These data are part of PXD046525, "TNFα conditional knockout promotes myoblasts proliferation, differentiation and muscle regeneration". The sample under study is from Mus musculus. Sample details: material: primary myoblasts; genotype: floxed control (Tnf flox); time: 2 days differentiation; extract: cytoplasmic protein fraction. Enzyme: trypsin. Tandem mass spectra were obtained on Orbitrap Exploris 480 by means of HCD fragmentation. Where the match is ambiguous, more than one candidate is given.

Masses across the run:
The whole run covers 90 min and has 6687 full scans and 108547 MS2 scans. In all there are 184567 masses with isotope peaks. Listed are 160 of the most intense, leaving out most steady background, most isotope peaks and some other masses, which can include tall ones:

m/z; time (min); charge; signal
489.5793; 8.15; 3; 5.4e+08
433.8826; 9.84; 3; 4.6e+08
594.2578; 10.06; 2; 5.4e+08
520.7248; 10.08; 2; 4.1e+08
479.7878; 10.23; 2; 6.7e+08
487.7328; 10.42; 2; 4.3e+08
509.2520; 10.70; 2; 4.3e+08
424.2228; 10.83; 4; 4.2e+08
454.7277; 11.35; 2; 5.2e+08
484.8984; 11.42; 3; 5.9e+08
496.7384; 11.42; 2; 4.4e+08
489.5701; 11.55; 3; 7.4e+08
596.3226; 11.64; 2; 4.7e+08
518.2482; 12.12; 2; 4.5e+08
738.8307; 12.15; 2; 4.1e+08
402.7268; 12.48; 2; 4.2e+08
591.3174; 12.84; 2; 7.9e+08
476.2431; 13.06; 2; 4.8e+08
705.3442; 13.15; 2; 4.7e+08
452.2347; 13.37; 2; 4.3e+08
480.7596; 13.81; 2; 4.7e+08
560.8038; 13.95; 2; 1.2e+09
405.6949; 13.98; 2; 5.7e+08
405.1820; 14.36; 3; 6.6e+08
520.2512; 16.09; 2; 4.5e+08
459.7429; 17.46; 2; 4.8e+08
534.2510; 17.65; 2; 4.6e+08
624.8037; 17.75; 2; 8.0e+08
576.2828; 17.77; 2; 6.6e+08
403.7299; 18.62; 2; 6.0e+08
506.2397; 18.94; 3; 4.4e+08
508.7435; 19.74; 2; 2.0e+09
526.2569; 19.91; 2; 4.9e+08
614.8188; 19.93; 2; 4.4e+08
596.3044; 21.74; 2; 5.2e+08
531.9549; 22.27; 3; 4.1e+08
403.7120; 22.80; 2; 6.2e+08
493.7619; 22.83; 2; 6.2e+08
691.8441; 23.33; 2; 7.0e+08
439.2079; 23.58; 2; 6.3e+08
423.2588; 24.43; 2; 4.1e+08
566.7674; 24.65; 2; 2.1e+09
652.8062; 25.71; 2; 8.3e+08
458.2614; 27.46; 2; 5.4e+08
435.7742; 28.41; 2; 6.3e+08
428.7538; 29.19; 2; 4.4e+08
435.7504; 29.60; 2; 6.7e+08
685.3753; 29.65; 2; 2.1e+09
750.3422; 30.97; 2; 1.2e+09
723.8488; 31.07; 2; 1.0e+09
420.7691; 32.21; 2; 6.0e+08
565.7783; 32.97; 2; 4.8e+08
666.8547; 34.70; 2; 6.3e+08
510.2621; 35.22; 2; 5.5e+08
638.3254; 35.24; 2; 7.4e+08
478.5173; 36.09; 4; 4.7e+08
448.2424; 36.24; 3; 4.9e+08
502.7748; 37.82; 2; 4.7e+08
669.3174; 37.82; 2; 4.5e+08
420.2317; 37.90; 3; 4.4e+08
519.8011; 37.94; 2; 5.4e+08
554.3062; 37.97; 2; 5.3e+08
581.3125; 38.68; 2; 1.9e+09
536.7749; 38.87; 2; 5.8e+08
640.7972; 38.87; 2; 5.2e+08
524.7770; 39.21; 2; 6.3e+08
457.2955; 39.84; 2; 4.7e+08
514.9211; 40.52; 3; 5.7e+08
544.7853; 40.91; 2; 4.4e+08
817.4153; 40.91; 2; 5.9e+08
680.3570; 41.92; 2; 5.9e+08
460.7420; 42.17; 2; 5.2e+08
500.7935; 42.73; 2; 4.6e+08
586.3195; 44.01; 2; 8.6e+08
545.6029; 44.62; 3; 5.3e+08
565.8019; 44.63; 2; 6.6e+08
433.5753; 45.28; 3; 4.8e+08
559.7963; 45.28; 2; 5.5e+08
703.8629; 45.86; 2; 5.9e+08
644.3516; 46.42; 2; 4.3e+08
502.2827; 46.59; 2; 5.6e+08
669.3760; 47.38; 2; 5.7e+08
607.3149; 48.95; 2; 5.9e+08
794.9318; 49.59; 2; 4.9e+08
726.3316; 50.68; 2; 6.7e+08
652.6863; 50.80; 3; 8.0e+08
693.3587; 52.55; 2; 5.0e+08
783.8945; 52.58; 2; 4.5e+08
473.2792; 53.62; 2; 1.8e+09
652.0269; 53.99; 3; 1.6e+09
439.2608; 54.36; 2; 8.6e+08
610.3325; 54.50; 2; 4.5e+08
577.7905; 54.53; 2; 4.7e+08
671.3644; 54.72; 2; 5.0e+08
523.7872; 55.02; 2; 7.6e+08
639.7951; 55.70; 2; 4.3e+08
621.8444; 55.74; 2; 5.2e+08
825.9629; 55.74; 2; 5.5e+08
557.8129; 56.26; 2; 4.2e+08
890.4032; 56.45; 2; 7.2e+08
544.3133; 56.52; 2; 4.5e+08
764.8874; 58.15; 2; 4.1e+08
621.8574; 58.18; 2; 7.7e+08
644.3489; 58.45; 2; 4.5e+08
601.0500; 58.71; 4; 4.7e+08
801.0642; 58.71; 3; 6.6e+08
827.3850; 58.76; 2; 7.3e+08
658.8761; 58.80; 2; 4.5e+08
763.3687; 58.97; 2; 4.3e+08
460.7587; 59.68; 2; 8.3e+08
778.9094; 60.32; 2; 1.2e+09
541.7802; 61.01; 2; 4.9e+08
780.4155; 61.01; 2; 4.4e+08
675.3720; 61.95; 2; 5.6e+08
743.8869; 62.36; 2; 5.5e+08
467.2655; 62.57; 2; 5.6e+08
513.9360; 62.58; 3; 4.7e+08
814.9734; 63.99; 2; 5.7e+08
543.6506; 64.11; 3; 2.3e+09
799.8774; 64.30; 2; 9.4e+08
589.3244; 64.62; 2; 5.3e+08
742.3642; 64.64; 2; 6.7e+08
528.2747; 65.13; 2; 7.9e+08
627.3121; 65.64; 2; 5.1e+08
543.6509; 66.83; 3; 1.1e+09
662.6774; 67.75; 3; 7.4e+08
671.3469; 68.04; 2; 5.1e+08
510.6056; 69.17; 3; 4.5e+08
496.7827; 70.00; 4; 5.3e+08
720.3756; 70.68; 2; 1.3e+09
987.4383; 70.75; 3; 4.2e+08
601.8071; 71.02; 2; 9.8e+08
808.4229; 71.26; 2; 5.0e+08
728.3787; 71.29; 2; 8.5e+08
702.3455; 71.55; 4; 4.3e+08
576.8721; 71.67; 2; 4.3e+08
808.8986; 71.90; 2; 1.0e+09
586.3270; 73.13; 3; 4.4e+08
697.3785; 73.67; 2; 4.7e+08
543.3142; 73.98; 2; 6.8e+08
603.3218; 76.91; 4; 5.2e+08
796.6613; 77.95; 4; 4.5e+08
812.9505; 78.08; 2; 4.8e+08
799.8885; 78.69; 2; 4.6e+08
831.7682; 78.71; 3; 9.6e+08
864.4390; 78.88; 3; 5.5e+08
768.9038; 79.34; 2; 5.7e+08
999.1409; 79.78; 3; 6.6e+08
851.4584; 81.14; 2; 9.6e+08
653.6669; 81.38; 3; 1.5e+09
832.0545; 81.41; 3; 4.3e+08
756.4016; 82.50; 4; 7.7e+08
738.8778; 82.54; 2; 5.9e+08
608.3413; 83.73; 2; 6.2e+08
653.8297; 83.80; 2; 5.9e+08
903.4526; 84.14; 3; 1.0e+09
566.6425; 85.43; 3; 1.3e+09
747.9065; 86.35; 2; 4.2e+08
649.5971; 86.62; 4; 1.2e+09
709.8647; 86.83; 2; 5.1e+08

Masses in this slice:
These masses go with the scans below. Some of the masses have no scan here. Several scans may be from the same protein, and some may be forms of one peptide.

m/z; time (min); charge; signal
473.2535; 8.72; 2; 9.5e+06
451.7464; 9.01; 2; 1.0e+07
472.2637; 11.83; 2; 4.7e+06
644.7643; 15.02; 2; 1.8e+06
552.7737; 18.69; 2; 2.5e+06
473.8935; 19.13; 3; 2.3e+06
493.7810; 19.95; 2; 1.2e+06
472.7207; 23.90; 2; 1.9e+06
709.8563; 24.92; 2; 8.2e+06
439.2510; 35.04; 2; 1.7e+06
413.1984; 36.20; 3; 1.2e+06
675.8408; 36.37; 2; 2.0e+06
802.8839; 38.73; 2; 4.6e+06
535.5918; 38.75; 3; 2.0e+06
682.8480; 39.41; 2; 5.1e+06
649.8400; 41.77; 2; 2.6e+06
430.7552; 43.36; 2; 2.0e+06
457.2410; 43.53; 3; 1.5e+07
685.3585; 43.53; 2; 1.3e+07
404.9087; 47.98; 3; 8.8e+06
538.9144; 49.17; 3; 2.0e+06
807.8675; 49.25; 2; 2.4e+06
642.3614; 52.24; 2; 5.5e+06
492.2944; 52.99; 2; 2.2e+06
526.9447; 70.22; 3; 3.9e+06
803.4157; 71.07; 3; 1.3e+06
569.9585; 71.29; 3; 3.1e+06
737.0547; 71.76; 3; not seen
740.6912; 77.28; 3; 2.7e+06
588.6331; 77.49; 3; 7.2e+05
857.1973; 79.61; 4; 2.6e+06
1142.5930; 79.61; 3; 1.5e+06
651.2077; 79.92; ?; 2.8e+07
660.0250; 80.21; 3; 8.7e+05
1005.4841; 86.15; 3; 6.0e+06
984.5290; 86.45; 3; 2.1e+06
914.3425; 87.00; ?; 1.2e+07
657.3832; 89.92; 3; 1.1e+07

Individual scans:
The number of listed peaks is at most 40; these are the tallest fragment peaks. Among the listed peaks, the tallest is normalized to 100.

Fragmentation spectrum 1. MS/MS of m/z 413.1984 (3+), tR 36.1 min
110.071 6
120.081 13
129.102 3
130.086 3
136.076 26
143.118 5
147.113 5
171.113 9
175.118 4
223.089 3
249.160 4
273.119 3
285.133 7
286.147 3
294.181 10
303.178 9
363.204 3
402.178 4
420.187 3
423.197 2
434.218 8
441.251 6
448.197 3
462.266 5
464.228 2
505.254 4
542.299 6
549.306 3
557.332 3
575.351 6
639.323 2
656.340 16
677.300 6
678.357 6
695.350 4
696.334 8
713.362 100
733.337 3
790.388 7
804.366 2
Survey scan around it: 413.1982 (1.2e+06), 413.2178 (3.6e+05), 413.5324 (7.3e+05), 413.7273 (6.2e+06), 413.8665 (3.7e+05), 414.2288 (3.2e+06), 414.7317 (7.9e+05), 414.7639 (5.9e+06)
Interpreted peaks: y1 +R 175.118, y2 +Q 303.178, y3 +M 434.218, y4 +A 505.254, y6 +GD 677.300, y7 +L 790.388, y8++ +H 464.228, b3 +YFH 448.197, b6 +LGD 733.337, b7 +A 804.366, y2-NH3 286.147, int HLGD 423.197, immonium H 110.071, immonium F 120.081, immonium Y 136.076
Sequence: YFHLGDAMQR
Posterior probability: 99%

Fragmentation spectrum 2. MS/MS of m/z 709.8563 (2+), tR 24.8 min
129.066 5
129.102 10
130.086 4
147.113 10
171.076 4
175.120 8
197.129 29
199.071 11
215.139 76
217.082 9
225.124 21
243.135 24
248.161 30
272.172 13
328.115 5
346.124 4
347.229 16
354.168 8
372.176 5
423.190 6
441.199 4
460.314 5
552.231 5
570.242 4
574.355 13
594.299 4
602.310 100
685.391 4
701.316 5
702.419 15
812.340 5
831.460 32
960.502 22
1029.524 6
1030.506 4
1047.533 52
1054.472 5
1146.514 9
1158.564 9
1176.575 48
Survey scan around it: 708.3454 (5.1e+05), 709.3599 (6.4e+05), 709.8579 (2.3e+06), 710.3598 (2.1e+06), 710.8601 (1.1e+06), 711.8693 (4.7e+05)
Interpreted peaks: y1 +K 147.113, y2 +T 248.161, y3 +V 347.229, y4 +L 460.314, y5 +N 574.355, y6 +Q 702.419, y7 +E 831.460, y8 +E 960.502, y9 +S 1047.533, y10 +E 1176.575, b2 +EI 243.135, b3 +E 372.176, y1-H2O 129.102, y1-NH3 130.086, y6-NH3 685.391, y9-H2O 1029.524, y9-NH3 1030.506, y10-H2O 1158.564, b2-H2O 225.124, b3-H2O 354.168, b4-H2O 441.199, b5-H2O 570.242, b9-H2O 1054.472, a2 215.139, int ES-H2O 199.071, int ES 217.082, int ESE-H2O 328.115, int ESE 346.124
Sequence: EIESEEQNLVTK
Posterior probability: 99%

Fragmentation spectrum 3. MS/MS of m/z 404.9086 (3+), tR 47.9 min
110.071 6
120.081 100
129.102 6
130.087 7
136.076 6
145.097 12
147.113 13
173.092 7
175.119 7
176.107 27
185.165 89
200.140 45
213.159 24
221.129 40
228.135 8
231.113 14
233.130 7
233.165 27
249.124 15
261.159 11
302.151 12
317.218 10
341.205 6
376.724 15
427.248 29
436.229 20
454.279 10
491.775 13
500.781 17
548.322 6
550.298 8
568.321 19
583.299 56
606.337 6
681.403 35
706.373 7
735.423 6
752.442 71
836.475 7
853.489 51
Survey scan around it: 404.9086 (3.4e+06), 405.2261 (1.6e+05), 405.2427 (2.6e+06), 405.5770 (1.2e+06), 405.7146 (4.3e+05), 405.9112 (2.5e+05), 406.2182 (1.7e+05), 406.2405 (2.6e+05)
Interpreted peaks: y1 +K 147.113, y3 +GL 317.218, y4 +H 454.279, y5 +N 568.321, y6 +L 681.403, y6++ 341.205, y7 +A 752.442, y7++ 376.724, y8 +T 853.489, y8++ 427.248, y9++ +F 500.781, b2 +VL 213.159, y1-H2O 129.102, y1-NH3 130.087, y9-H2O++ 491.775, y10-H2O++ 548.322, a2 185.165, int TA-CO 145.097, int TA 173.092, int LN-CO 200.140, int FT-CO 221.129, int LN 228.135, int FT-H2O 231.113, int LF-CO 233.165, int FT 249.124, int LF 261.159, int ALNH 436.229, immonium H 110.071, immonium F 120.081
Sequence: VLFTALNHGLK
Posterior probability: 99%

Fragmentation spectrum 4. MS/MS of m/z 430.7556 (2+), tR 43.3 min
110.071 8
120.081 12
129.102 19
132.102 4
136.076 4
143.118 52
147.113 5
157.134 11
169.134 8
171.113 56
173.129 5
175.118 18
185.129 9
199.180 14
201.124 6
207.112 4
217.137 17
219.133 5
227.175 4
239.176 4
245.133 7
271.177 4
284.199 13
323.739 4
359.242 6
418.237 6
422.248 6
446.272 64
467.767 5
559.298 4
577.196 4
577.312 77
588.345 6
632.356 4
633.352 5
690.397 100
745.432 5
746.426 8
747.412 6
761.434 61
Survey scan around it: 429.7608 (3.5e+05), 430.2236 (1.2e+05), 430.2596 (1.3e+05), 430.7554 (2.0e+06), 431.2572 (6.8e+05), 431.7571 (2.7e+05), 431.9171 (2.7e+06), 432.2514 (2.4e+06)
Interpreted peaks: y1 +R 175.118, y3 +AI 359.242, y4 +S 446.272, y5 +M 577.312, y6 +L 690.397, y7 +A 761.434, b2 +VA 171.113, b3 +L 284.199, y2-NH3 271.177, y5-H2O 559.298, a2 143.118, int AL-CO 157.134, int AL 185.129, int LM-CO 217.137, int LM 245.133
Sequence: VALMSAIR
Posterior probability: 99%

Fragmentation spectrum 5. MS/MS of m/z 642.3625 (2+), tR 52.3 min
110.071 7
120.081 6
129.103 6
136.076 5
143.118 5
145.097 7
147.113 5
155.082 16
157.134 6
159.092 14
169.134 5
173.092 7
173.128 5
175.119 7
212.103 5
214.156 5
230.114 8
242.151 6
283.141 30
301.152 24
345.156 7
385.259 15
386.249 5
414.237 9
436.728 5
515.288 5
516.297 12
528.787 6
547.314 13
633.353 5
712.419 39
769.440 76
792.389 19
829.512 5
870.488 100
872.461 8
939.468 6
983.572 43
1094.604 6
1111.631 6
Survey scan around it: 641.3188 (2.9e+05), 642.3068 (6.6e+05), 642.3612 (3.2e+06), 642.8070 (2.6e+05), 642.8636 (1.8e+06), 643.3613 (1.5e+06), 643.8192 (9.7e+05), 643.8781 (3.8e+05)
Interpreted peaks: y1 +R 175.119, y3 +PI 385.259, y4 +M 516.297, y6 +PV 712.419, y7 +G 769.440, y8 +T 870.488, y9 +L 983.572, y10 +Q 1111.631, b2 +AT 173.092, b3 +Q 301.152, b4 +L 414.237, b5 +T 515.288, y10-NH3 1094.604, y10-H2O++ 547.314, b2-H2O 155.082, b3-H2O 283.141, a2 145.097, precursor-H2O++ 633.353, int TQ-H2O 212.103, int QL-CO 214.156, int TQ 230.114, int QL 242.151
Sequence: ATQLTGPVMPIR
Posterior probability: 99%

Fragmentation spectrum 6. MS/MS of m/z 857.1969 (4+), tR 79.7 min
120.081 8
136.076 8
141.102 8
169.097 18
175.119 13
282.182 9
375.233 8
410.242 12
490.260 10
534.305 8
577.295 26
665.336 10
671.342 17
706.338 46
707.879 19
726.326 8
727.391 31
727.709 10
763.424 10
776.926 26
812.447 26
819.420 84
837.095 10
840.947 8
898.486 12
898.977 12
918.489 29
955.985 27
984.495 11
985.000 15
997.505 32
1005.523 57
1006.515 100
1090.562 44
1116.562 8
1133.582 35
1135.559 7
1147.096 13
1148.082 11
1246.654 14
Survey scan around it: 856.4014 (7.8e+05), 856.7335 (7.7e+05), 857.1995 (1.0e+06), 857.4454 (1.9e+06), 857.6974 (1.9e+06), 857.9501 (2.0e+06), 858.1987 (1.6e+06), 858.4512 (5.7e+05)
Interpreted peaks: y1 +R 175.119, y3 +TV 375.233, y4 +D 490.260, y5 +S 577.295, y6 +E 706.338, y7 +L 819.420, y8 +V 918.489, y9 +S 1005.523, y10 +Q 1133.582, y11 +L 1246.654, y13++ +PA 707.879, b13++ 727.391, b14++ +V 776.926, b15++ +A 812.447, b18++ +GDD 955.985, b19++ +T 1006.515, b19+++ 671.342, b21++ +PA 1090.562, b22++ +L 1147.096, y10-NH3 1116.562, b19-H2O++ 997.505, int PA-CO 141.102, int PA 169.097, int PAL 282.182, int PALQ 410.242
Sequence: VPAHISLLHVEQEVAGDDTPALQSVLESDTVR
Posterior probability: 99%

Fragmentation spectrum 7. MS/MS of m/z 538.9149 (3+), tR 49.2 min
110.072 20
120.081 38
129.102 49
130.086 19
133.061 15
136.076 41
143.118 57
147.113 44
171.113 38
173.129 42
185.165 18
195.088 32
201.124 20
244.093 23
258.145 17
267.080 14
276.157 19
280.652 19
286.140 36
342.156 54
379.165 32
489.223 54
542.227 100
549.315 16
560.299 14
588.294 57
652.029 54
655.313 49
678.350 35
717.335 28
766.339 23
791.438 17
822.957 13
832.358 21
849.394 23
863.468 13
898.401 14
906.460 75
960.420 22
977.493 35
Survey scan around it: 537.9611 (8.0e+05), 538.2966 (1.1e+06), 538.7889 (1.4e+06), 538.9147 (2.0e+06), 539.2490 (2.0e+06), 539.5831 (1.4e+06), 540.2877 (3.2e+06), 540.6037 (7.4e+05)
Interpreted peaks: y1 +K 147.113, y2 +E 276.157, y3 +C 379.165, y4 +Y 542.227, y5 +I 655.313, y7 +DQ 898.401, b2 +GH 195.088, b3 +F 342.156, b4 +F 489.223, b5 +V 588.294, b6 +E 717.335, b7 +D 832.358, b8 +Q 960.420, y1-H2O 129.102, y1-NH3 130.086, y2-H2O 258.145, y6-NH3 766.339, a5 560.299, int DQ 244.093, int YC 267.080, immonium H 110.072, immonium F 120.081, immonium Y 136.076
Sequence: GHFFVEDQIYCEK
Posterior probability: 99%

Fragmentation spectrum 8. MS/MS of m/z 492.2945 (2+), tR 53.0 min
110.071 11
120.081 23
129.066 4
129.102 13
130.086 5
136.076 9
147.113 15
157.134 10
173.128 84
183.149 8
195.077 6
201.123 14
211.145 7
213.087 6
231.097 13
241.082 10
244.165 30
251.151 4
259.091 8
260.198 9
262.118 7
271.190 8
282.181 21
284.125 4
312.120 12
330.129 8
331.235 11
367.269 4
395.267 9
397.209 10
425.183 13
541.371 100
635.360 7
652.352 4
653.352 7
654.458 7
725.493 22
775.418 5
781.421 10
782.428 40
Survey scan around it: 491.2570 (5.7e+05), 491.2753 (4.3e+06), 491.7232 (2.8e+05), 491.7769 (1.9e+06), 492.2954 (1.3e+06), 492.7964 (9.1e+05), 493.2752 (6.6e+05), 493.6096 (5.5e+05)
Interpreted peaks: y1 +K 147.113, y2 +L 260.198, y3 +A 331.235, y5 +PL 541.371, y5++ 271.190, y6 +I 654.458, y7 +A 725.493, b2 +EE 259.091, b3 +A 330.129, b6 +IPL 653.352, y1-H2O 129.102, y1-NH3 130.086, b2-H2O 241.082, b3-H2O 312.120, a2 231.097, int AIP 282.181, int AIPL 395.267
Sequence: EEAIPLALK
Posterior probability: 99%

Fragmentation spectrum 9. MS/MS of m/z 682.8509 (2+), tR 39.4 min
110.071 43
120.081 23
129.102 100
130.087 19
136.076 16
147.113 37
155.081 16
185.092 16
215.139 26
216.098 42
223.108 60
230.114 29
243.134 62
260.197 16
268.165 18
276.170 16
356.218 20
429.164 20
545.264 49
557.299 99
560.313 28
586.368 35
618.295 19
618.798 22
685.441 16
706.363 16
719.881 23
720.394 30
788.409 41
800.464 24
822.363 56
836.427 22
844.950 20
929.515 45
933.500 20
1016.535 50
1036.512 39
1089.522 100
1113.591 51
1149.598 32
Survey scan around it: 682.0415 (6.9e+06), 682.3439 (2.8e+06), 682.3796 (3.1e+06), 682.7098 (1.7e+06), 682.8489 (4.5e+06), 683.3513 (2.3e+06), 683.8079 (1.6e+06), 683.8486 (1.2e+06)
Interpreted peaks: y6 822.363, y9 +PGL 1089.522, y9++ 545.264, y10++ +F 618.798, b2 +KF 276.170, immonium F 120.081, immonium Y 136.076
Sequence: KFPGLPEEEYR
Posterior probability: 90%

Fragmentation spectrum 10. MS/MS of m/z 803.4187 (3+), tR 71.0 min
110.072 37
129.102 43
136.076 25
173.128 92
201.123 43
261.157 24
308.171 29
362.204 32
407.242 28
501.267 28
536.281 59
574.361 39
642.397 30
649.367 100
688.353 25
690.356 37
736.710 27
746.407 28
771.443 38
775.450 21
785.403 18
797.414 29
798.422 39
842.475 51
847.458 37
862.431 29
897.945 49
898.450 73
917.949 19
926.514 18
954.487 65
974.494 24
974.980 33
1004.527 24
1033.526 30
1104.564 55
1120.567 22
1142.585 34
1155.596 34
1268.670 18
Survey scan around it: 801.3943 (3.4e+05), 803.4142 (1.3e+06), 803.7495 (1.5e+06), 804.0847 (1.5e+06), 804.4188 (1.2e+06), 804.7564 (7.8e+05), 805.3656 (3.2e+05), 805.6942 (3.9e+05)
Interpreted peaks: y2 +NK 261.157, y3 +T 362.204, y5 +LV 574.361, y7 +GN[+0.9840] 746.407, y8 +T 847.458, y9 +W 1033.526, y10 +S 1120.567, y15++ 862.431, y16++ +A 897.945, y17++ +I 954.487, y20++ +SNV 1104.564, y20+++ 736.710, b2 +SL 201.123, b5 +SNV 501.267, b13++ 688.353, b17++ 917.949, b18++ +L 974.494, y1-H2O 129.102, a2 173.128, precursor-H2O+++ 797.414, immonium H 110.072, y16++ 13C 898.450
Sequence: SLSNVIAHEISHSWTGN[+0.9840]LVTNK
Posterior probability: 90%

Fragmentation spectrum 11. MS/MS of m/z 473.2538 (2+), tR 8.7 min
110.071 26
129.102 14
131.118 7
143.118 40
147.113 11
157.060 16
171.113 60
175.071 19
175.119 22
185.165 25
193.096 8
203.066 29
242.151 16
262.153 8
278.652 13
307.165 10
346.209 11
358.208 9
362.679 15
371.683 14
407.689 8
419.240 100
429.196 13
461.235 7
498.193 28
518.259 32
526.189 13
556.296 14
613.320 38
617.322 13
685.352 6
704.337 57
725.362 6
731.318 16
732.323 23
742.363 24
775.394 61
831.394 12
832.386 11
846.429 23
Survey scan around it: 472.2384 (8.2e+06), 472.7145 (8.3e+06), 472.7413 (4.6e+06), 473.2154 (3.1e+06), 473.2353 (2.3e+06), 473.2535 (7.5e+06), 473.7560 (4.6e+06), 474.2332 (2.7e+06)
Interpreted peaks: y1 +K 147.113, y3 +AQ 346.209, y4 +N[+0.9840] 461.235, y5 +G 518.259, y6 +V 617.322, y8 +AS 775.394, y9 +A 846.429, b2 +VA 171.113, b3 +A 242.151, y1-H2O 129.102, a2 143.118
Sequence: VAASVGN[+0.9840]AQK
Posterior probability: 98%

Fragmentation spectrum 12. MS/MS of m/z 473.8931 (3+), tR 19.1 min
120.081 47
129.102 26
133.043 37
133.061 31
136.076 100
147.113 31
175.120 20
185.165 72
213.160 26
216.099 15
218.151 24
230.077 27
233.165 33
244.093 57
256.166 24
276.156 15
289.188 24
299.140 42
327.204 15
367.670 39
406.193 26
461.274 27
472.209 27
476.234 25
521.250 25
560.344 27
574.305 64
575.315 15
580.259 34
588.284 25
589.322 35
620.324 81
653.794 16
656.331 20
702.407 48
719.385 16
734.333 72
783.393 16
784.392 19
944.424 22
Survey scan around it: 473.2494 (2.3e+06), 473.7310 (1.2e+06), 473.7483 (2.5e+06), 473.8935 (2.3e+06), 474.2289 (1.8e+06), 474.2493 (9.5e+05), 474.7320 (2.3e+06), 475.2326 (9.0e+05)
Interpreted peaks: y1 +R 175.120, y3 +HC[+57.0215] 472.209, y5 +AI 656.331, y6 +Q 784.392, y7 +C[+57.0215] 944.424, y9++ +SQ 580.259, y10++ +F 653.794, a2 233.165, immonium F 120.081, immonium C(cam) 133.043
Sequence: LFSQC[+57.0215]QAIHC[+57.0215]R
Posterior probability: 98%

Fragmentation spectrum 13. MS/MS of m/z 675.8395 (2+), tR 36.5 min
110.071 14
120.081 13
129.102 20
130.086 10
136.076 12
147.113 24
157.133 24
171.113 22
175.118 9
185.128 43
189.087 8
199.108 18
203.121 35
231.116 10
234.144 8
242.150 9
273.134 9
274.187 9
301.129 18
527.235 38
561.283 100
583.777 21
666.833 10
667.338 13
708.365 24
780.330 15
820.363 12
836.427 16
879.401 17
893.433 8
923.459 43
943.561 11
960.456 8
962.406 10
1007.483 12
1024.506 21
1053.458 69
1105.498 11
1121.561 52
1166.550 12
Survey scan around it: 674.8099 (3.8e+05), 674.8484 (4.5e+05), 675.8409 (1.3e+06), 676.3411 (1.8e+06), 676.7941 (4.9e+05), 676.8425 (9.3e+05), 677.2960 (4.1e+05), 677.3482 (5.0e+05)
Interpreted peaks: y1 +K 147.113, y9 1053.458, y9++ 527.235, y10 +L 1166.550, y10++ 583.777, b2 +AI 185.128, b7 820.363, b10 +TPS 1105.498, y1-H2O 129.102, y1-NH3 130.086, a2 157.133, precursor-H2O++ 666.833, precursor-H2O++ 13C 667.338
Sequence: AILPC[+57.0215]QDTPSVK with a sodium ion in place of a proton (+21.982 Da) (unlocalised)
Posterior probability: 40%

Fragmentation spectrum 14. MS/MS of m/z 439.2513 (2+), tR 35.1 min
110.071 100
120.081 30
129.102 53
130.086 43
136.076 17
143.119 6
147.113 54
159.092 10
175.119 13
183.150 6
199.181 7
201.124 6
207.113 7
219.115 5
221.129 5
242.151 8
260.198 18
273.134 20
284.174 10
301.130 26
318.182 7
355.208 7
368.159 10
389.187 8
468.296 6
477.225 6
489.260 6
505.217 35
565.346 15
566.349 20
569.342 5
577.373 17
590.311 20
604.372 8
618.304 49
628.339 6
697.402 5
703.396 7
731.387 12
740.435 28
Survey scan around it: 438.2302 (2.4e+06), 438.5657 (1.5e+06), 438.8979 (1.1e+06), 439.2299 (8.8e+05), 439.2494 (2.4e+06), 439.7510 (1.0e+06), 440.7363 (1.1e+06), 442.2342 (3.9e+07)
Interpreted peaks: y1 +K 147.113, y2 +L 260.198, y5 +GFI 577.373, y6 +Y 740.435, b2 +HY 301.130, b4 +GF 505.217, b5 +I 618.304, b6 +L 731.387, y1-H2O 129.102, y1-NH3 130.086, a2 273.134, a4 477.225, a5 590.311, a6 703.396, int GFI 318.182, int YGF 368.159, immonium H 110.071, immonium F 120.081, immonium Y 136.076
Sequence: HYGFILK
Posterior probability: 98%

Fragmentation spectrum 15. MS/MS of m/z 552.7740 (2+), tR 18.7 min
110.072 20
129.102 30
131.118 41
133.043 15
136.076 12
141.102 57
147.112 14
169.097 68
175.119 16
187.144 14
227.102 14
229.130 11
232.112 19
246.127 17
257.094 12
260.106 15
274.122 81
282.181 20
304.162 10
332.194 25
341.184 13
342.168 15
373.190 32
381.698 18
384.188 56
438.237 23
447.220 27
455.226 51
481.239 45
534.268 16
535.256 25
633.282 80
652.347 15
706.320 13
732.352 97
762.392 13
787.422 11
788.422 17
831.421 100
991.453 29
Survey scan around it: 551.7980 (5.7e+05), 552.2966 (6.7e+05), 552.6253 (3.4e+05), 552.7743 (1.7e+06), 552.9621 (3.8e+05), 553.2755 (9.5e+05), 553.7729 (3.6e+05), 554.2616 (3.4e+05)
Interpreted peaks: y1 +K 147.112, y4 +GAG 332.194, y5 +N[+0.9840] 447.220, y7 +GE 633.282, y8 +V 732.352, y9 +V 831.421, y10 +C[+57.0215] 991.453, b2 +IC[+57.0215] 274.122, b3 +V 373.190, y1-H2O 129.102, a2 246.127, int C[+57.0215]V-CO 232.112, int C[+57.0215]V 260.106, immonium C(cam) 133.043
Sequence: IC[+57.0215]VVGEN[+0.9840]GAGK
Posterior probability: 99%

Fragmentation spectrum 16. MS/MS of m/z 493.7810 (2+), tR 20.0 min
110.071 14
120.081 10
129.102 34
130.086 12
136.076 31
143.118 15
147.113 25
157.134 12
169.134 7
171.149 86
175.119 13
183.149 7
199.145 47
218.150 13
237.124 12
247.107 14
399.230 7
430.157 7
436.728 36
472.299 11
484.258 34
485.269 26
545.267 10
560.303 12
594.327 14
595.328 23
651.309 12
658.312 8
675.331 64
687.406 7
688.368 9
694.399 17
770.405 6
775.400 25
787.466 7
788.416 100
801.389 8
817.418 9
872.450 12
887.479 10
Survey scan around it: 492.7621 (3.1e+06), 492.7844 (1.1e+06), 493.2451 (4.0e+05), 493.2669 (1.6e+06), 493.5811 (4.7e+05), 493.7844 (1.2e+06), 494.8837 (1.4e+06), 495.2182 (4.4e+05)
Interpreted peaks: y1 +K 147.113, y5 560.303, y6 +N[+0.9840] 675.331, y7 +I 788.416, y8 +V 887.479, b2 +VV 199.145, y1-H2O 129.102, y1-NH3 130.086, y6-NH3 658.312, y7-H2O 770.405, b6-H2O 594.327, a2 171.149, precursor-NH3++ 485.269, int N[+0.9840]GQE 430.157
Sequence: VVIN[+0.9840]GQEVK
Posterior probability: 99%

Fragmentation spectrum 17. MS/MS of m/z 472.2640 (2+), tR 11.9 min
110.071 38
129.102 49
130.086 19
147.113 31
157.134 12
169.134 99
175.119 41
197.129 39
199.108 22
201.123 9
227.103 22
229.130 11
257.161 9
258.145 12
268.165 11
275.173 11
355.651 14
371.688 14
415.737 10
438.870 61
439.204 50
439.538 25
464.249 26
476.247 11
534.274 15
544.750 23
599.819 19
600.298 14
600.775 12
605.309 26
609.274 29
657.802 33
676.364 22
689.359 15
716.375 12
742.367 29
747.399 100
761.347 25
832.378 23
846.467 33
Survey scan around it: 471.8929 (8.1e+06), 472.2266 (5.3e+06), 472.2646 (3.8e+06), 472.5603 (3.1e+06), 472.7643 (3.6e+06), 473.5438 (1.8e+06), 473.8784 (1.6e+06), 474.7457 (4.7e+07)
Interpreted peaks: y1 +K 147.113, y2 +Q 275.173, y5 +SGG 476.247, y7 +SL 676.364, y8 +A 747.399, y9 +V 846.467, b2 +PV 197.129, b3 +A 268.165, y1-H2O 129.102, y1-NH3 130.086, y2-H2O 257.161, y2-NH3 258.145, a2 169.134
Sequence: PVASLSGGQK
Posterior probability: 99%

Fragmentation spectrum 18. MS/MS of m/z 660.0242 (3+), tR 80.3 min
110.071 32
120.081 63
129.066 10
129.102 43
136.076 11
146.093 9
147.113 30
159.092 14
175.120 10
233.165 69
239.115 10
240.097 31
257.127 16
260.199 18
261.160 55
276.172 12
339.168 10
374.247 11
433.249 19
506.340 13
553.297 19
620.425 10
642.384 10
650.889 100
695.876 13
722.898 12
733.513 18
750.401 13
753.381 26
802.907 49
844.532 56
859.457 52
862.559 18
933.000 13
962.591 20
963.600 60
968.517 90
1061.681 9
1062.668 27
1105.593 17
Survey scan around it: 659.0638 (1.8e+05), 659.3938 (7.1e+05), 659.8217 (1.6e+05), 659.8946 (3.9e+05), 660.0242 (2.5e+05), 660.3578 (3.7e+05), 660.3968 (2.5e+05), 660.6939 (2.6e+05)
Interpreted peaks: y1 +R 175.120, y8 968.517, y9 +H 1105.593, y9++ 553.297, y11++ +VW 695.876, y12++ +D 753.381, y13++ +V 802.907, y14++ +I 859.457, y15++ +F 933.000, b2 +IF 261.160, b3 +I 374.247, a2 233.165, int QQ 257.127, immonium H 110.071, immonium F 120.081, immonium W 159.092
Sequence: IFIVDVWHPELTPQQR
Posterior probability: 99%

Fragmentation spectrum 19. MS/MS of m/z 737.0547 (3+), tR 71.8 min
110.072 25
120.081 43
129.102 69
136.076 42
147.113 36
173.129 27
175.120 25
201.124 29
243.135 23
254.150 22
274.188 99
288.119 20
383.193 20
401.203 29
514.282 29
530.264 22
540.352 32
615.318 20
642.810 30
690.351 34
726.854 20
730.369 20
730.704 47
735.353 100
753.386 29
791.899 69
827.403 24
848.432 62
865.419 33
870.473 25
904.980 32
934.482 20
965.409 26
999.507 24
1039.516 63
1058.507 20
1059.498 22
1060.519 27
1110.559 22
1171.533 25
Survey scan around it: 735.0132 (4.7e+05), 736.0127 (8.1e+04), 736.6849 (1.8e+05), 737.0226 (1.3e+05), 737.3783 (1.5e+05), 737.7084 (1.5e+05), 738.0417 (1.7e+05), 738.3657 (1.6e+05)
Interpreted peaks: y1 +R 175.120, y2 +V 274.188, y6 690.351, y7 +H 827.403, y10 +NTE 1171.533, y11++ +L 642.810, y13++ +GQ 735.353, y14++ +L 791.899, y15++ +L 848.432, y16++ +L 904.980, b2 +LS 201.124, b4 +AE 401.203, b5 +L 514.282, y19-H2O++ 1039.516, b3-H2O 254.150, b4-H2O 383.193, a2 173.129, int EL 243.135, int SAE 288.119, immonium H 110.072
Sequence: LSAELLLGQLNTEHTEADVR
Posterior probability: 99%

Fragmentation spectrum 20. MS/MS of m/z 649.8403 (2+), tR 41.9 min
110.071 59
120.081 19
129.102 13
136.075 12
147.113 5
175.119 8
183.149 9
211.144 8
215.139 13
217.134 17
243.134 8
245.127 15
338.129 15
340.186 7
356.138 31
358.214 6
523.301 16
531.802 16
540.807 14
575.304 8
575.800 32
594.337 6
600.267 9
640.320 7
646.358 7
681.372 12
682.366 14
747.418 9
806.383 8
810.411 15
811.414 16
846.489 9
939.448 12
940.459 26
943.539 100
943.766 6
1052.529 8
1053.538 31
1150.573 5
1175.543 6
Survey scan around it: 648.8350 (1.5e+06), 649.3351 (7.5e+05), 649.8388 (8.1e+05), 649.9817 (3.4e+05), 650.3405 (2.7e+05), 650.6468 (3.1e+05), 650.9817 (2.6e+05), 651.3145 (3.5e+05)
Interpreted peaks: y1 +R 175.119, y7 747.418, y8 +V 846.489, y9 +P 943.539, y10++ +H 540.807, b3 +SMH 356.138, y10-H2O++ 531.802, b3-H2O 338.129, immonium H 110.071
Sequence: SMHPVTAMLVGR
Posterior probability: 99%

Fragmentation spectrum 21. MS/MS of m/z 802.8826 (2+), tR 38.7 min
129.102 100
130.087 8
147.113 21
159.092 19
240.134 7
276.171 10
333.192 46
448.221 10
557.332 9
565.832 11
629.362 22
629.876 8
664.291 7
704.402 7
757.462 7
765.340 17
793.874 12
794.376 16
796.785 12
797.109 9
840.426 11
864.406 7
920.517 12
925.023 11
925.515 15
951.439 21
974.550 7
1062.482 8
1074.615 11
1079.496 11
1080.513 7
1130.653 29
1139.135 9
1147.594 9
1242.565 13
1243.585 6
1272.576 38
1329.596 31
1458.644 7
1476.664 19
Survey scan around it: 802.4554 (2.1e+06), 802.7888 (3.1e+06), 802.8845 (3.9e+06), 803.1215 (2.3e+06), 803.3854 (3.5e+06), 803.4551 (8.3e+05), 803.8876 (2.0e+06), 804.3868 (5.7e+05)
Interpreted peaks: y1 +K 147.113, y2 +W 333.192, y3 +D 448.221, y5 +TD 664.291, y6 +T 765.340, y7 +V 864.406, y8 +S 951.439, y9 +Q 1079.496, y10 +Y 1242.565, y11 +S 1329.596, y12 +F 1476.664, b2 +KF 276.171, b7 840.426, b11 1272.576, b12 +W 1458.644, y1-H2O 129.102, y1-NH3 130.087, y9-NH3 1062.482, precursor-H2O++ 793.874, precursor-NH3++ 794.376, immonium W 159.092
Sequence: KFSYQSVTTDDWK
Posterior probability: 99%

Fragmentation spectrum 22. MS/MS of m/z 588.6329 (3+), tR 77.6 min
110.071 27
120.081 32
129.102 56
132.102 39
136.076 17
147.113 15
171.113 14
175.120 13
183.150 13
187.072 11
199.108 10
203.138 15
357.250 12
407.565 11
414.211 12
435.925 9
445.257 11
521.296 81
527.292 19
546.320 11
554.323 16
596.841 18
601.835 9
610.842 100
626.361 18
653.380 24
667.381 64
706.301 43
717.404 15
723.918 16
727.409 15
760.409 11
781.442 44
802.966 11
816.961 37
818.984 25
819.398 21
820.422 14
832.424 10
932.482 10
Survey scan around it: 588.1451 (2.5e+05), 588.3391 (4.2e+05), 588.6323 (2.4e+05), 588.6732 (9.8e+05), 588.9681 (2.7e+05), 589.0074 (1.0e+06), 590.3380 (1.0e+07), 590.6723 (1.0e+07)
Interpreted peaks: y1 +K 147.113, y7 706.301, y8 +L 819.398, y9 +L 932.482, b8 832.424, y1-H2O 129.102, immonium Y 136.076
Sequence: NDLGVGYLLLGDNDSAK
Posterior probability: 90%

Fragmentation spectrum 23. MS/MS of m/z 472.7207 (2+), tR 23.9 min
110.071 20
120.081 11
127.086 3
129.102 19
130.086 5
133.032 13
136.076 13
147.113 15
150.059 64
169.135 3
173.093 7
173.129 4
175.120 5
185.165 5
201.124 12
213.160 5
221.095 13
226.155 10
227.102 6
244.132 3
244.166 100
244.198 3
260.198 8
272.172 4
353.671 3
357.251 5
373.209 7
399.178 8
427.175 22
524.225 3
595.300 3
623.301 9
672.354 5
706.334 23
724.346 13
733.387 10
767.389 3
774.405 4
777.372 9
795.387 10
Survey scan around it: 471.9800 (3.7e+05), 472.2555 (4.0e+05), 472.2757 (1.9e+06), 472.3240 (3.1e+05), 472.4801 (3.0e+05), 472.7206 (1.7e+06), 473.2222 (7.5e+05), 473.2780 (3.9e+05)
Interpreted peaks: y1 +M 150.059, y2 +A 221.095, b4 427.175, b5 +P 524.225, b6 +V 623.301, b7 +T 724.346, b8 +A 795.387, b7-H2O 706.334, b7-H2O++ 353.671, b8-H2O 777.372, a4 399.178, a6 595.300, a8 767.389, immonium H 110.071
Sequence: ASMHPVTAM
Posterior probability: 99%

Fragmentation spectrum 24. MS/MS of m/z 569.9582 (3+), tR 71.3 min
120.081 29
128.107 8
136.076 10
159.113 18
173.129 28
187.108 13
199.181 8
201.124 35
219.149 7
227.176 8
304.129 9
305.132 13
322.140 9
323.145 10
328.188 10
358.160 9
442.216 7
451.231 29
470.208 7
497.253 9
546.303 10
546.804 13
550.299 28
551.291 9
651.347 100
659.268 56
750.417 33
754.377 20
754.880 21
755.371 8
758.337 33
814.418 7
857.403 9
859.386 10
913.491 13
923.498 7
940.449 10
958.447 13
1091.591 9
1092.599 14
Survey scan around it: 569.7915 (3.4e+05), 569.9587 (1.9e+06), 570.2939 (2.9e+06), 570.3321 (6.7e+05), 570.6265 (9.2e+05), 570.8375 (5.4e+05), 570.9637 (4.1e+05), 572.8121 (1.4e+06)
Interpreted peaks: y3 +FRE 451.231, y4 +V 550.299, y5 +T 651.347, y6 +V 750.417, y13++ 754.377, b2 +VT 201.124, b8 859.386, b9 +V 958.447, b9-H2O 940.449, a2 173.129, int PPEGYD 659.268, immonium F 120.081, immonium Y 136.076, y13++ 13C 754.880
Sequence: VTPPEGYDVVTVFRE
Posterior probability: 90%

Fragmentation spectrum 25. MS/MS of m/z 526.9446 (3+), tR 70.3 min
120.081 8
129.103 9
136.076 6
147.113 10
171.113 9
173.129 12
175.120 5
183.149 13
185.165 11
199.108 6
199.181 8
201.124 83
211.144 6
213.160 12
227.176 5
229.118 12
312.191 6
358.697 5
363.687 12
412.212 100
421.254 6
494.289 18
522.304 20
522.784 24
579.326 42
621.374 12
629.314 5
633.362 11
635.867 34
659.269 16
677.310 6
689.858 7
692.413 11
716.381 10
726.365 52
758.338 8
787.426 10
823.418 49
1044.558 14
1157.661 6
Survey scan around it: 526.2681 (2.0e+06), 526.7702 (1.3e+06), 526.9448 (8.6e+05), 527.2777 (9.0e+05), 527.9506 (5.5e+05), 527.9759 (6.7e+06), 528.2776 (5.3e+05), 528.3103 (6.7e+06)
Against scan 24, the neutral mass is about 129.04 Da lighter. Shared peaks include scan 24's b2. Shifted by that mass, divided by the ion's charge: scan 24's y4 to 421.254 (y3 here), y5 to 522.304 (y4 here), y6 to 621.374 (y5 here), y13++ to 689.858 (y12++ here).
Interpreted peaks: y1 +R 175.120, y3 +VF 421.254, y4 +T 522.304, y5 +V 621.374, y12++ 689.858, b2 +VT 201.124, a2 173.129, int PPEGYD 659.269, immonium F 120.081, immonium Y 136.076
Sequence: VTPPEGYDVVTVFR
Posterior probability: 90%

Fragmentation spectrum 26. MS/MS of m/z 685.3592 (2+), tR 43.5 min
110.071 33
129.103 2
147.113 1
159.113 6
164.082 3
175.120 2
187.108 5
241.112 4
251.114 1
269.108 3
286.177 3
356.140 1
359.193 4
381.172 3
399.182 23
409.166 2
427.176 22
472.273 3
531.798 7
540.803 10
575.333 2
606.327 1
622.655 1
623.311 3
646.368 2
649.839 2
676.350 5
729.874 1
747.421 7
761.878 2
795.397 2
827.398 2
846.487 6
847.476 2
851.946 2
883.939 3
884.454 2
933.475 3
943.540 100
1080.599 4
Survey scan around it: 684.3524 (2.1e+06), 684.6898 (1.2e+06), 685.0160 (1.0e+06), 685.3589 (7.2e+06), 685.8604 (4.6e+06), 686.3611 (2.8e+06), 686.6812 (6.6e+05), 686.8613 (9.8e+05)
Against scan 20, this peptide measures about 71.04 Da heavier. The peaks in common include scan 20's y1, y7, y8, y9 and y10++. Shifted by that mass: scan 20's b3 to 427.176 (b4 here).
Interpreted peaks: y1 +R 175.120, y5 575.333, y6 +A 646.368, y7 +T 747.421, y8 +V 846.487, y9 +P 943.540, y9++ 472.273, y10 +H 1080.599, y10++ 540.803, y11++ +M 606.327, y12++ +S 649.839, b4 427.176, y10-H2O++ 531.798, b4-H2O 409.166, a4 399.182, precursor-H2O++ 676.350, int MH-CO 241.112, int MH 269.108, int SMH 356.140, immonium H 110.071
Sequence: ASMHPVTAMLVGR
Posterior probability: 99%

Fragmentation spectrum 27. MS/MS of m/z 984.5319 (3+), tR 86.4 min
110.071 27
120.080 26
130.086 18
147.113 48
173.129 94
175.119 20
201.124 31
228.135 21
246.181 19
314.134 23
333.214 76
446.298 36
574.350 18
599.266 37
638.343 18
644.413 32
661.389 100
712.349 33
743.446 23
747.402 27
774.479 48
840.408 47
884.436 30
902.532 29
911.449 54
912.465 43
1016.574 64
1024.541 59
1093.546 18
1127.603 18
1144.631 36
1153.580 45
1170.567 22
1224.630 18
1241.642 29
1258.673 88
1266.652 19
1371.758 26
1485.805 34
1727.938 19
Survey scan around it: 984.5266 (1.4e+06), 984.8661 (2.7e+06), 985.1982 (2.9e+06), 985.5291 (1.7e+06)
Interpreted peaks: y1 +K 147.113, y2 +V 246.181, y3 +S 333.214, y4 +L 446.298, y5 +Q 574.350, y6 +S 661.389, y7 +I 774.479, y8 +Q 902.532, y9 +N 1016.574, y10 +Q 1144.631, y11 +N 1258.673, y12 +L 1371.758, y13 +N 1485.805, y15 +EL 1727.938, b2 +SI 201.124, b9 912.465, y1-NH3 130.086, y10-NH3 1127.603, y11-NH3 1241.642, b11-H2O 1093.546, a2 173.129, int LN 228.135, int PDT 314.134, int PDTVGE 599.266
Sequence: SIPDTVGELQAIELNLNQNQISQLSVK
Posterior probability: 99%

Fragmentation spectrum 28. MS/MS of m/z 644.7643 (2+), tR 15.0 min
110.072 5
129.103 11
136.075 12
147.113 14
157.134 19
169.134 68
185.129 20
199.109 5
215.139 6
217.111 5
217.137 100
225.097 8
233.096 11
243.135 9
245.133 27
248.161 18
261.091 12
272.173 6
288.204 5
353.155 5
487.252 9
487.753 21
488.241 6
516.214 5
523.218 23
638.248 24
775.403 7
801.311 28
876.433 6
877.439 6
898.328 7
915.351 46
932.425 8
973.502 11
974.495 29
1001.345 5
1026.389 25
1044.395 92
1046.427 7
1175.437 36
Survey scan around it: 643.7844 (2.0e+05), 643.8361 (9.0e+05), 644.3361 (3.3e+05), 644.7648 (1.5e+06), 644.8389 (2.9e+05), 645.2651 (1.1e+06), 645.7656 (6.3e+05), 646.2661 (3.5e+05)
Interpreted peaks: y1 +K 147.113, y2 +T 248.161, y4 +C[+57.0215]D 523.218, y5 +D 638.248, y6 +Y 801.311, y7 +N 915.351, y8 +E 1044.395, y9 +M 1175.437, b2 +IM 245.133, y1-H2O 129.103, y7-NH3 898.328, y8-H2O 1026.389, a2 217.137, int ME-CO 233.096, int ME 261.091, immonium Y 136.075
Sequence: IMENYDC[+57.0215]DTK
Posterior probability: 99%

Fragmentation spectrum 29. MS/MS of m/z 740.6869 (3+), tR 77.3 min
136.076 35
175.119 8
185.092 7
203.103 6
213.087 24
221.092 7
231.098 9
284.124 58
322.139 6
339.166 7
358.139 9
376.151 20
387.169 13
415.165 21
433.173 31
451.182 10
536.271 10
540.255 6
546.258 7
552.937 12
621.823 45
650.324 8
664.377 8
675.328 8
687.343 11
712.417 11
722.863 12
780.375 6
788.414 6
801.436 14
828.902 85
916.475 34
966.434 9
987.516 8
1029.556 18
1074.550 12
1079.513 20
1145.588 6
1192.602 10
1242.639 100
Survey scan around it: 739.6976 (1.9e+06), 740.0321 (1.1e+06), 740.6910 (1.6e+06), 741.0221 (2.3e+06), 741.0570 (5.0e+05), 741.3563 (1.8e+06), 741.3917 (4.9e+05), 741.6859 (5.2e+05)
Interpreted peaks: y1 +R 175.119, y5 664.377, y6 +H 801.436, y7 +W 987.516, y8 +S 1074.550, y9 +A 1145.588, y10 +P 1242.639, y10++ 621.823, y11++ +M 687.343, y12++ +A 722.863, y13++ +D 780.375, y14++ +P 828.902, b2 +ET 231.098, b4 +YG 451.182, b2-H2O 213.087, b3-H2O 376.151, b4-H2O 433.173, b5-H2O 546.258, a2 203.103, int YG 221.092, int PDA 284.124, int TYG 322.139, int MPAS 387.169, int PDAM 415.165, immonium Y 136.076
Sequence: ETYGLPDAMPASWHNLVYR
Posterior probability: 90%

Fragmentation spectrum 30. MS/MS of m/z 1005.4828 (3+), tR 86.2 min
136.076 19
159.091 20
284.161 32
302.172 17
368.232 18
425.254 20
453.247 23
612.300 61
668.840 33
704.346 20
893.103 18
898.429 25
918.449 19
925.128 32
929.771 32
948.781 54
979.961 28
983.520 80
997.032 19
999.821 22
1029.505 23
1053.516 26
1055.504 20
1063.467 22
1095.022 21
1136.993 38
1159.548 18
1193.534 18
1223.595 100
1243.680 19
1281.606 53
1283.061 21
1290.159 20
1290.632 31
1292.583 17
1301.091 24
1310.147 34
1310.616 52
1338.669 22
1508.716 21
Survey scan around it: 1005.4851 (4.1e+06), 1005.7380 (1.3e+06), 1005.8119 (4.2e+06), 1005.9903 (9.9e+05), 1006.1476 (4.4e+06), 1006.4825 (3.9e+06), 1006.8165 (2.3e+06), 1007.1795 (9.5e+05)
Interpreted peaks: y5 704.346, y7 +DV 918.449, y8 +H 1055.504, y10 +PA 1223.595, y10++ 612.300, y11++ +I 668.840, y13 +GD 1508.716, y15++ +WT 898.429, y16++ +Y 979.961, y17++ +V 1029.505, y18++ +M 1095.022, y19++ +E 1159.548, y21++ +PF 1281.606, y24+++ +PAG 929.771, y25+++ +G 948.781, b6 453.247, y22-H2O++ 1301.091, a6 425.254, precursor-NH3+++ 999.821, immonium Y 136.076, immonium W 159.091
Sequence: GLGPAGPFEMVYWTGDIPAHDVWQQSR
Posterior probability: 90%

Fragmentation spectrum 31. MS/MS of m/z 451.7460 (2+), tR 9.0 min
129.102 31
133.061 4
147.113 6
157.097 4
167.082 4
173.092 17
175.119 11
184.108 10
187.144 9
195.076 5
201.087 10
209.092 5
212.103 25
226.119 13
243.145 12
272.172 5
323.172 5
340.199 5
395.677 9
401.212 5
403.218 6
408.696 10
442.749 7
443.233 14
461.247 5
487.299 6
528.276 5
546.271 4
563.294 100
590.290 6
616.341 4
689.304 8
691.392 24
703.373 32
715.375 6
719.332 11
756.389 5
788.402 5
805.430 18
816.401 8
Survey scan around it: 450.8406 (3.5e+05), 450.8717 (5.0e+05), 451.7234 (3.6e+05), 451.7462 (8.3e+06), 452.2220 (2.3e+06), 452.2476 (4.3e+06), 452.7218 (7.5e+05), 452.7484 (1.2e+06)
Interpreted peaks: y1 +R 175.119, y5 563.294, y6 +K 691.392, y7 +N 805.430, y7++ 403.218, b2 +PN 212.103, b3 +K 340.199, y5-NH3 546.271, y7-NH3 788.402, b2-NH3 195.076, b3-NH3 323.172, a2 184.108, precursor-NH3++ 443.233, int NK 243.145
Sequence: PNKPSGFR
Posterior probability: 98%

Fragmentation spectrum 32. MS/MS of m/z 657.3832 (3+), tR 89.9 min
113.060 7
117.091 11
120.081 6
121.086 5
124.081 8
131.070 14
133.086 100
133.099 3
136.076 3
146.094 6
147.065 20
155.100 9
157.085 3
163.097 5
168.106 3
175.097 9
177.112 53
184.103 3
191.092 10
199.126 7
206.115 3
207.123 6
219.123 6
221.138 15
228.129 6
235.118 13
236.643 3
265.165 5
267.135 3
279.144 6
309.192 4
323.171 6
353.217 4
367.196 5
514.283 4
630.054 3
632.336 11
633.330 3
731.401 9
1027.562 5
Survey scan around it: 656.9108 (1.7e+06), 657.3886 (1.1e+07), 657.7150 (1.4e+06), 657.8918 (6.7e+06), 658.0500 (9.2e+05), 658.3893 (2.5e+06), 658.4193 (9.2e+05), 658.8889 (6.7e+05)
Interpreted peaks: y6 632.336, y7 +V 731.401, b9 1027.562, immonium Y 136.076
Sequence: VPIPC[+57.0215]YLIALVVGALESR
Posterior probability: 55%

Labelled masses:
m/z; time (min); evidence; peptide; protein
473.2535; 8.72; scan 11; VAASVGN[+0.9840]AQK; Pdlim1
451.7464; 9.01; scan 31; PNKPSGFR; Pdlim1
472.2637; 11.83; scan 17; PVASLSGGQK; Abcf3
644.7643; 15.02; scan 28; IMENYDC[+57.0215]DTK; Abcf3
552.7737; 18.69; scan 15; IC[+57.0215]VVGEN[+0.9840]GAGK; Abcf3
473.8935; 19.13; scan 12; LFSQC[+57.0215]QAIHC[+57.0215]R; Lta4h
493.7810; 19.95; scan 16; VVIN[+0.9840]GQEVK; Lta4h
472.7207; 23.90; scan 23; ASMHPVTAM; Lta4h
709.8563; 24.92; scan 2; EIESEEQNLVTK; Lbr
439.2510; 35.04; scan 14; HYGFILK; Asph
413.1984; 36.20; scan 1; YFHLGDAMQR; Asph
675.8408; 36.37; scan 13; AILPC[+57.0215]QDTPSVK with a sodium ion in place of a proton (+21.982 Da); the site is not settled (only a guess); Lta4h, if the peptide is right
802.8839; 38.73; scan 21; KFSYQSVTTDDWK; Lta4h
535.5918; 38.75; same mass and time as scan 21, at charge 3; KFSYQSVTTDDWK; Lta4h
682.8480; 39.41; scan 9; KFPGLPEEEYR; Abcf3
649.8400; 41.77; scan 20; SMHPVTAMLVGR; Lta4h
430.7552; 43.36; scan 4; VALMSAIR; Lta4h
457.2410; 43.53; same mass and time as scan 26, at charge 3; ASMHPVTAMLVGR; Lta4h
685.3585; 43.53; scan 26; ASMHPVTAMLVGR; Lta4h
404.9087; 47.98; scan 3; VLFTALNHGLK; Smpd1
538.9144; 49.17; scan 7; GHFFVEDQIYCEK; Pdlim1
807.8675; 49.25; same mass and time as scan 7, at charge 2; GHFFVEDQIYCEK; Pdlim1
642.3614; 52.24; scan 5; ATQLTGPVMPIR; Rpl13
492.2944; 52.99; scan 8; EEAIPLALK; Lta4h
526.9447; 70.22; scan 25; VTPPEGYDVVTVFR; Pdlim1
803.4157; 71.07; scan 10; SLSNVIAHEISHSWTGN[+0.9840]LVTNK; Lta4h
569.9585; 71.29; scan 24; VTPPEGYDVVTVFRE; Pdlim1
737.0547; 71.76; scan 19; LSAELLLGQLNTEHTEADVR; Tab1
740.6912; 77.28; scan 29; ETYGLPDAMPASWHNLVYR; Smpd1
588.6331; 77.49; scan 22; NDLGVGYLLLGDNDSAK; Asph
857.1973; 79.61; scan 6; VPAHISLLHVEQEVAGDDTPALQSVLESDTVR; Abcf3
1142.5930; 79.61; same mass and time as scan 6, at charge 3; VPAHISLLHVEQEVAGDDTPALQSVLESDTVR; Abcf3
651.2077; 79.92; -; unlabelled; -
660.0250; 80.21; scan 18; IFIVDVWHPELTPQQR; Asph
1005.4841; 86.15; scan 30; GLGPAGPFEMVYWTGDIPAHDVWQQSR; Smpd1
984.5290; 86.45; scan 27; SIPDTVGELQAIELNLNQNQISQLSVK; Lrrc57
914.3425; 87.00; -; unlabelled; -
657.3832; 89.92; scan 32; VPIPC[+57.0215]YLIALVVGALESR (uncertain); Lta4h, if the peptide is right

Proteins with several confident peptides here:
- Scans 1, 14, 18 and 22: 4 peptides of Aspartyl/asparaginyl beta-hydroxylase (Asph, Q8BSY0). These scans cover residues 441-457, 476-482, 511-520 and 720-735 of its 741 residues.
- Scans 3, 29 and 30: 3 peptides of Sphingomyelin phosphodiesterase (Smpd1, Q04519). These scans cover residues 92-102, 261-287 and 539-557 of its 627 residues.
- Scans 4, 8, 10, 12, 16, 20, 21, 23 and 26: 9 peptides of Leukotriene A-4 hydrolase (Lta4h, P24527). These scans cover residues 65-73, 132-142, 168-175, 289-310, 414-426, 549-557 and 594-606 of its 611 residues. Scans 13 and 32 may belong here too.
- Scans 6, 9, 15, 17 and 28: 5 peptides of ATP-binding cassette sub-family F member 3 (Abcf3, Q8K268). These scans cover residues 96-105, 230-261, 521-531, 581-591 and 607-616 of its 709 residues.
- Scans 7, 11, 24, 25 and 31: 5 peptides of PDZ and LIM domain protein 1 (Pdlim1, O70400). These scans cover residues 229-236, 245-254, 295-307 and 313-327 of its 327 residues.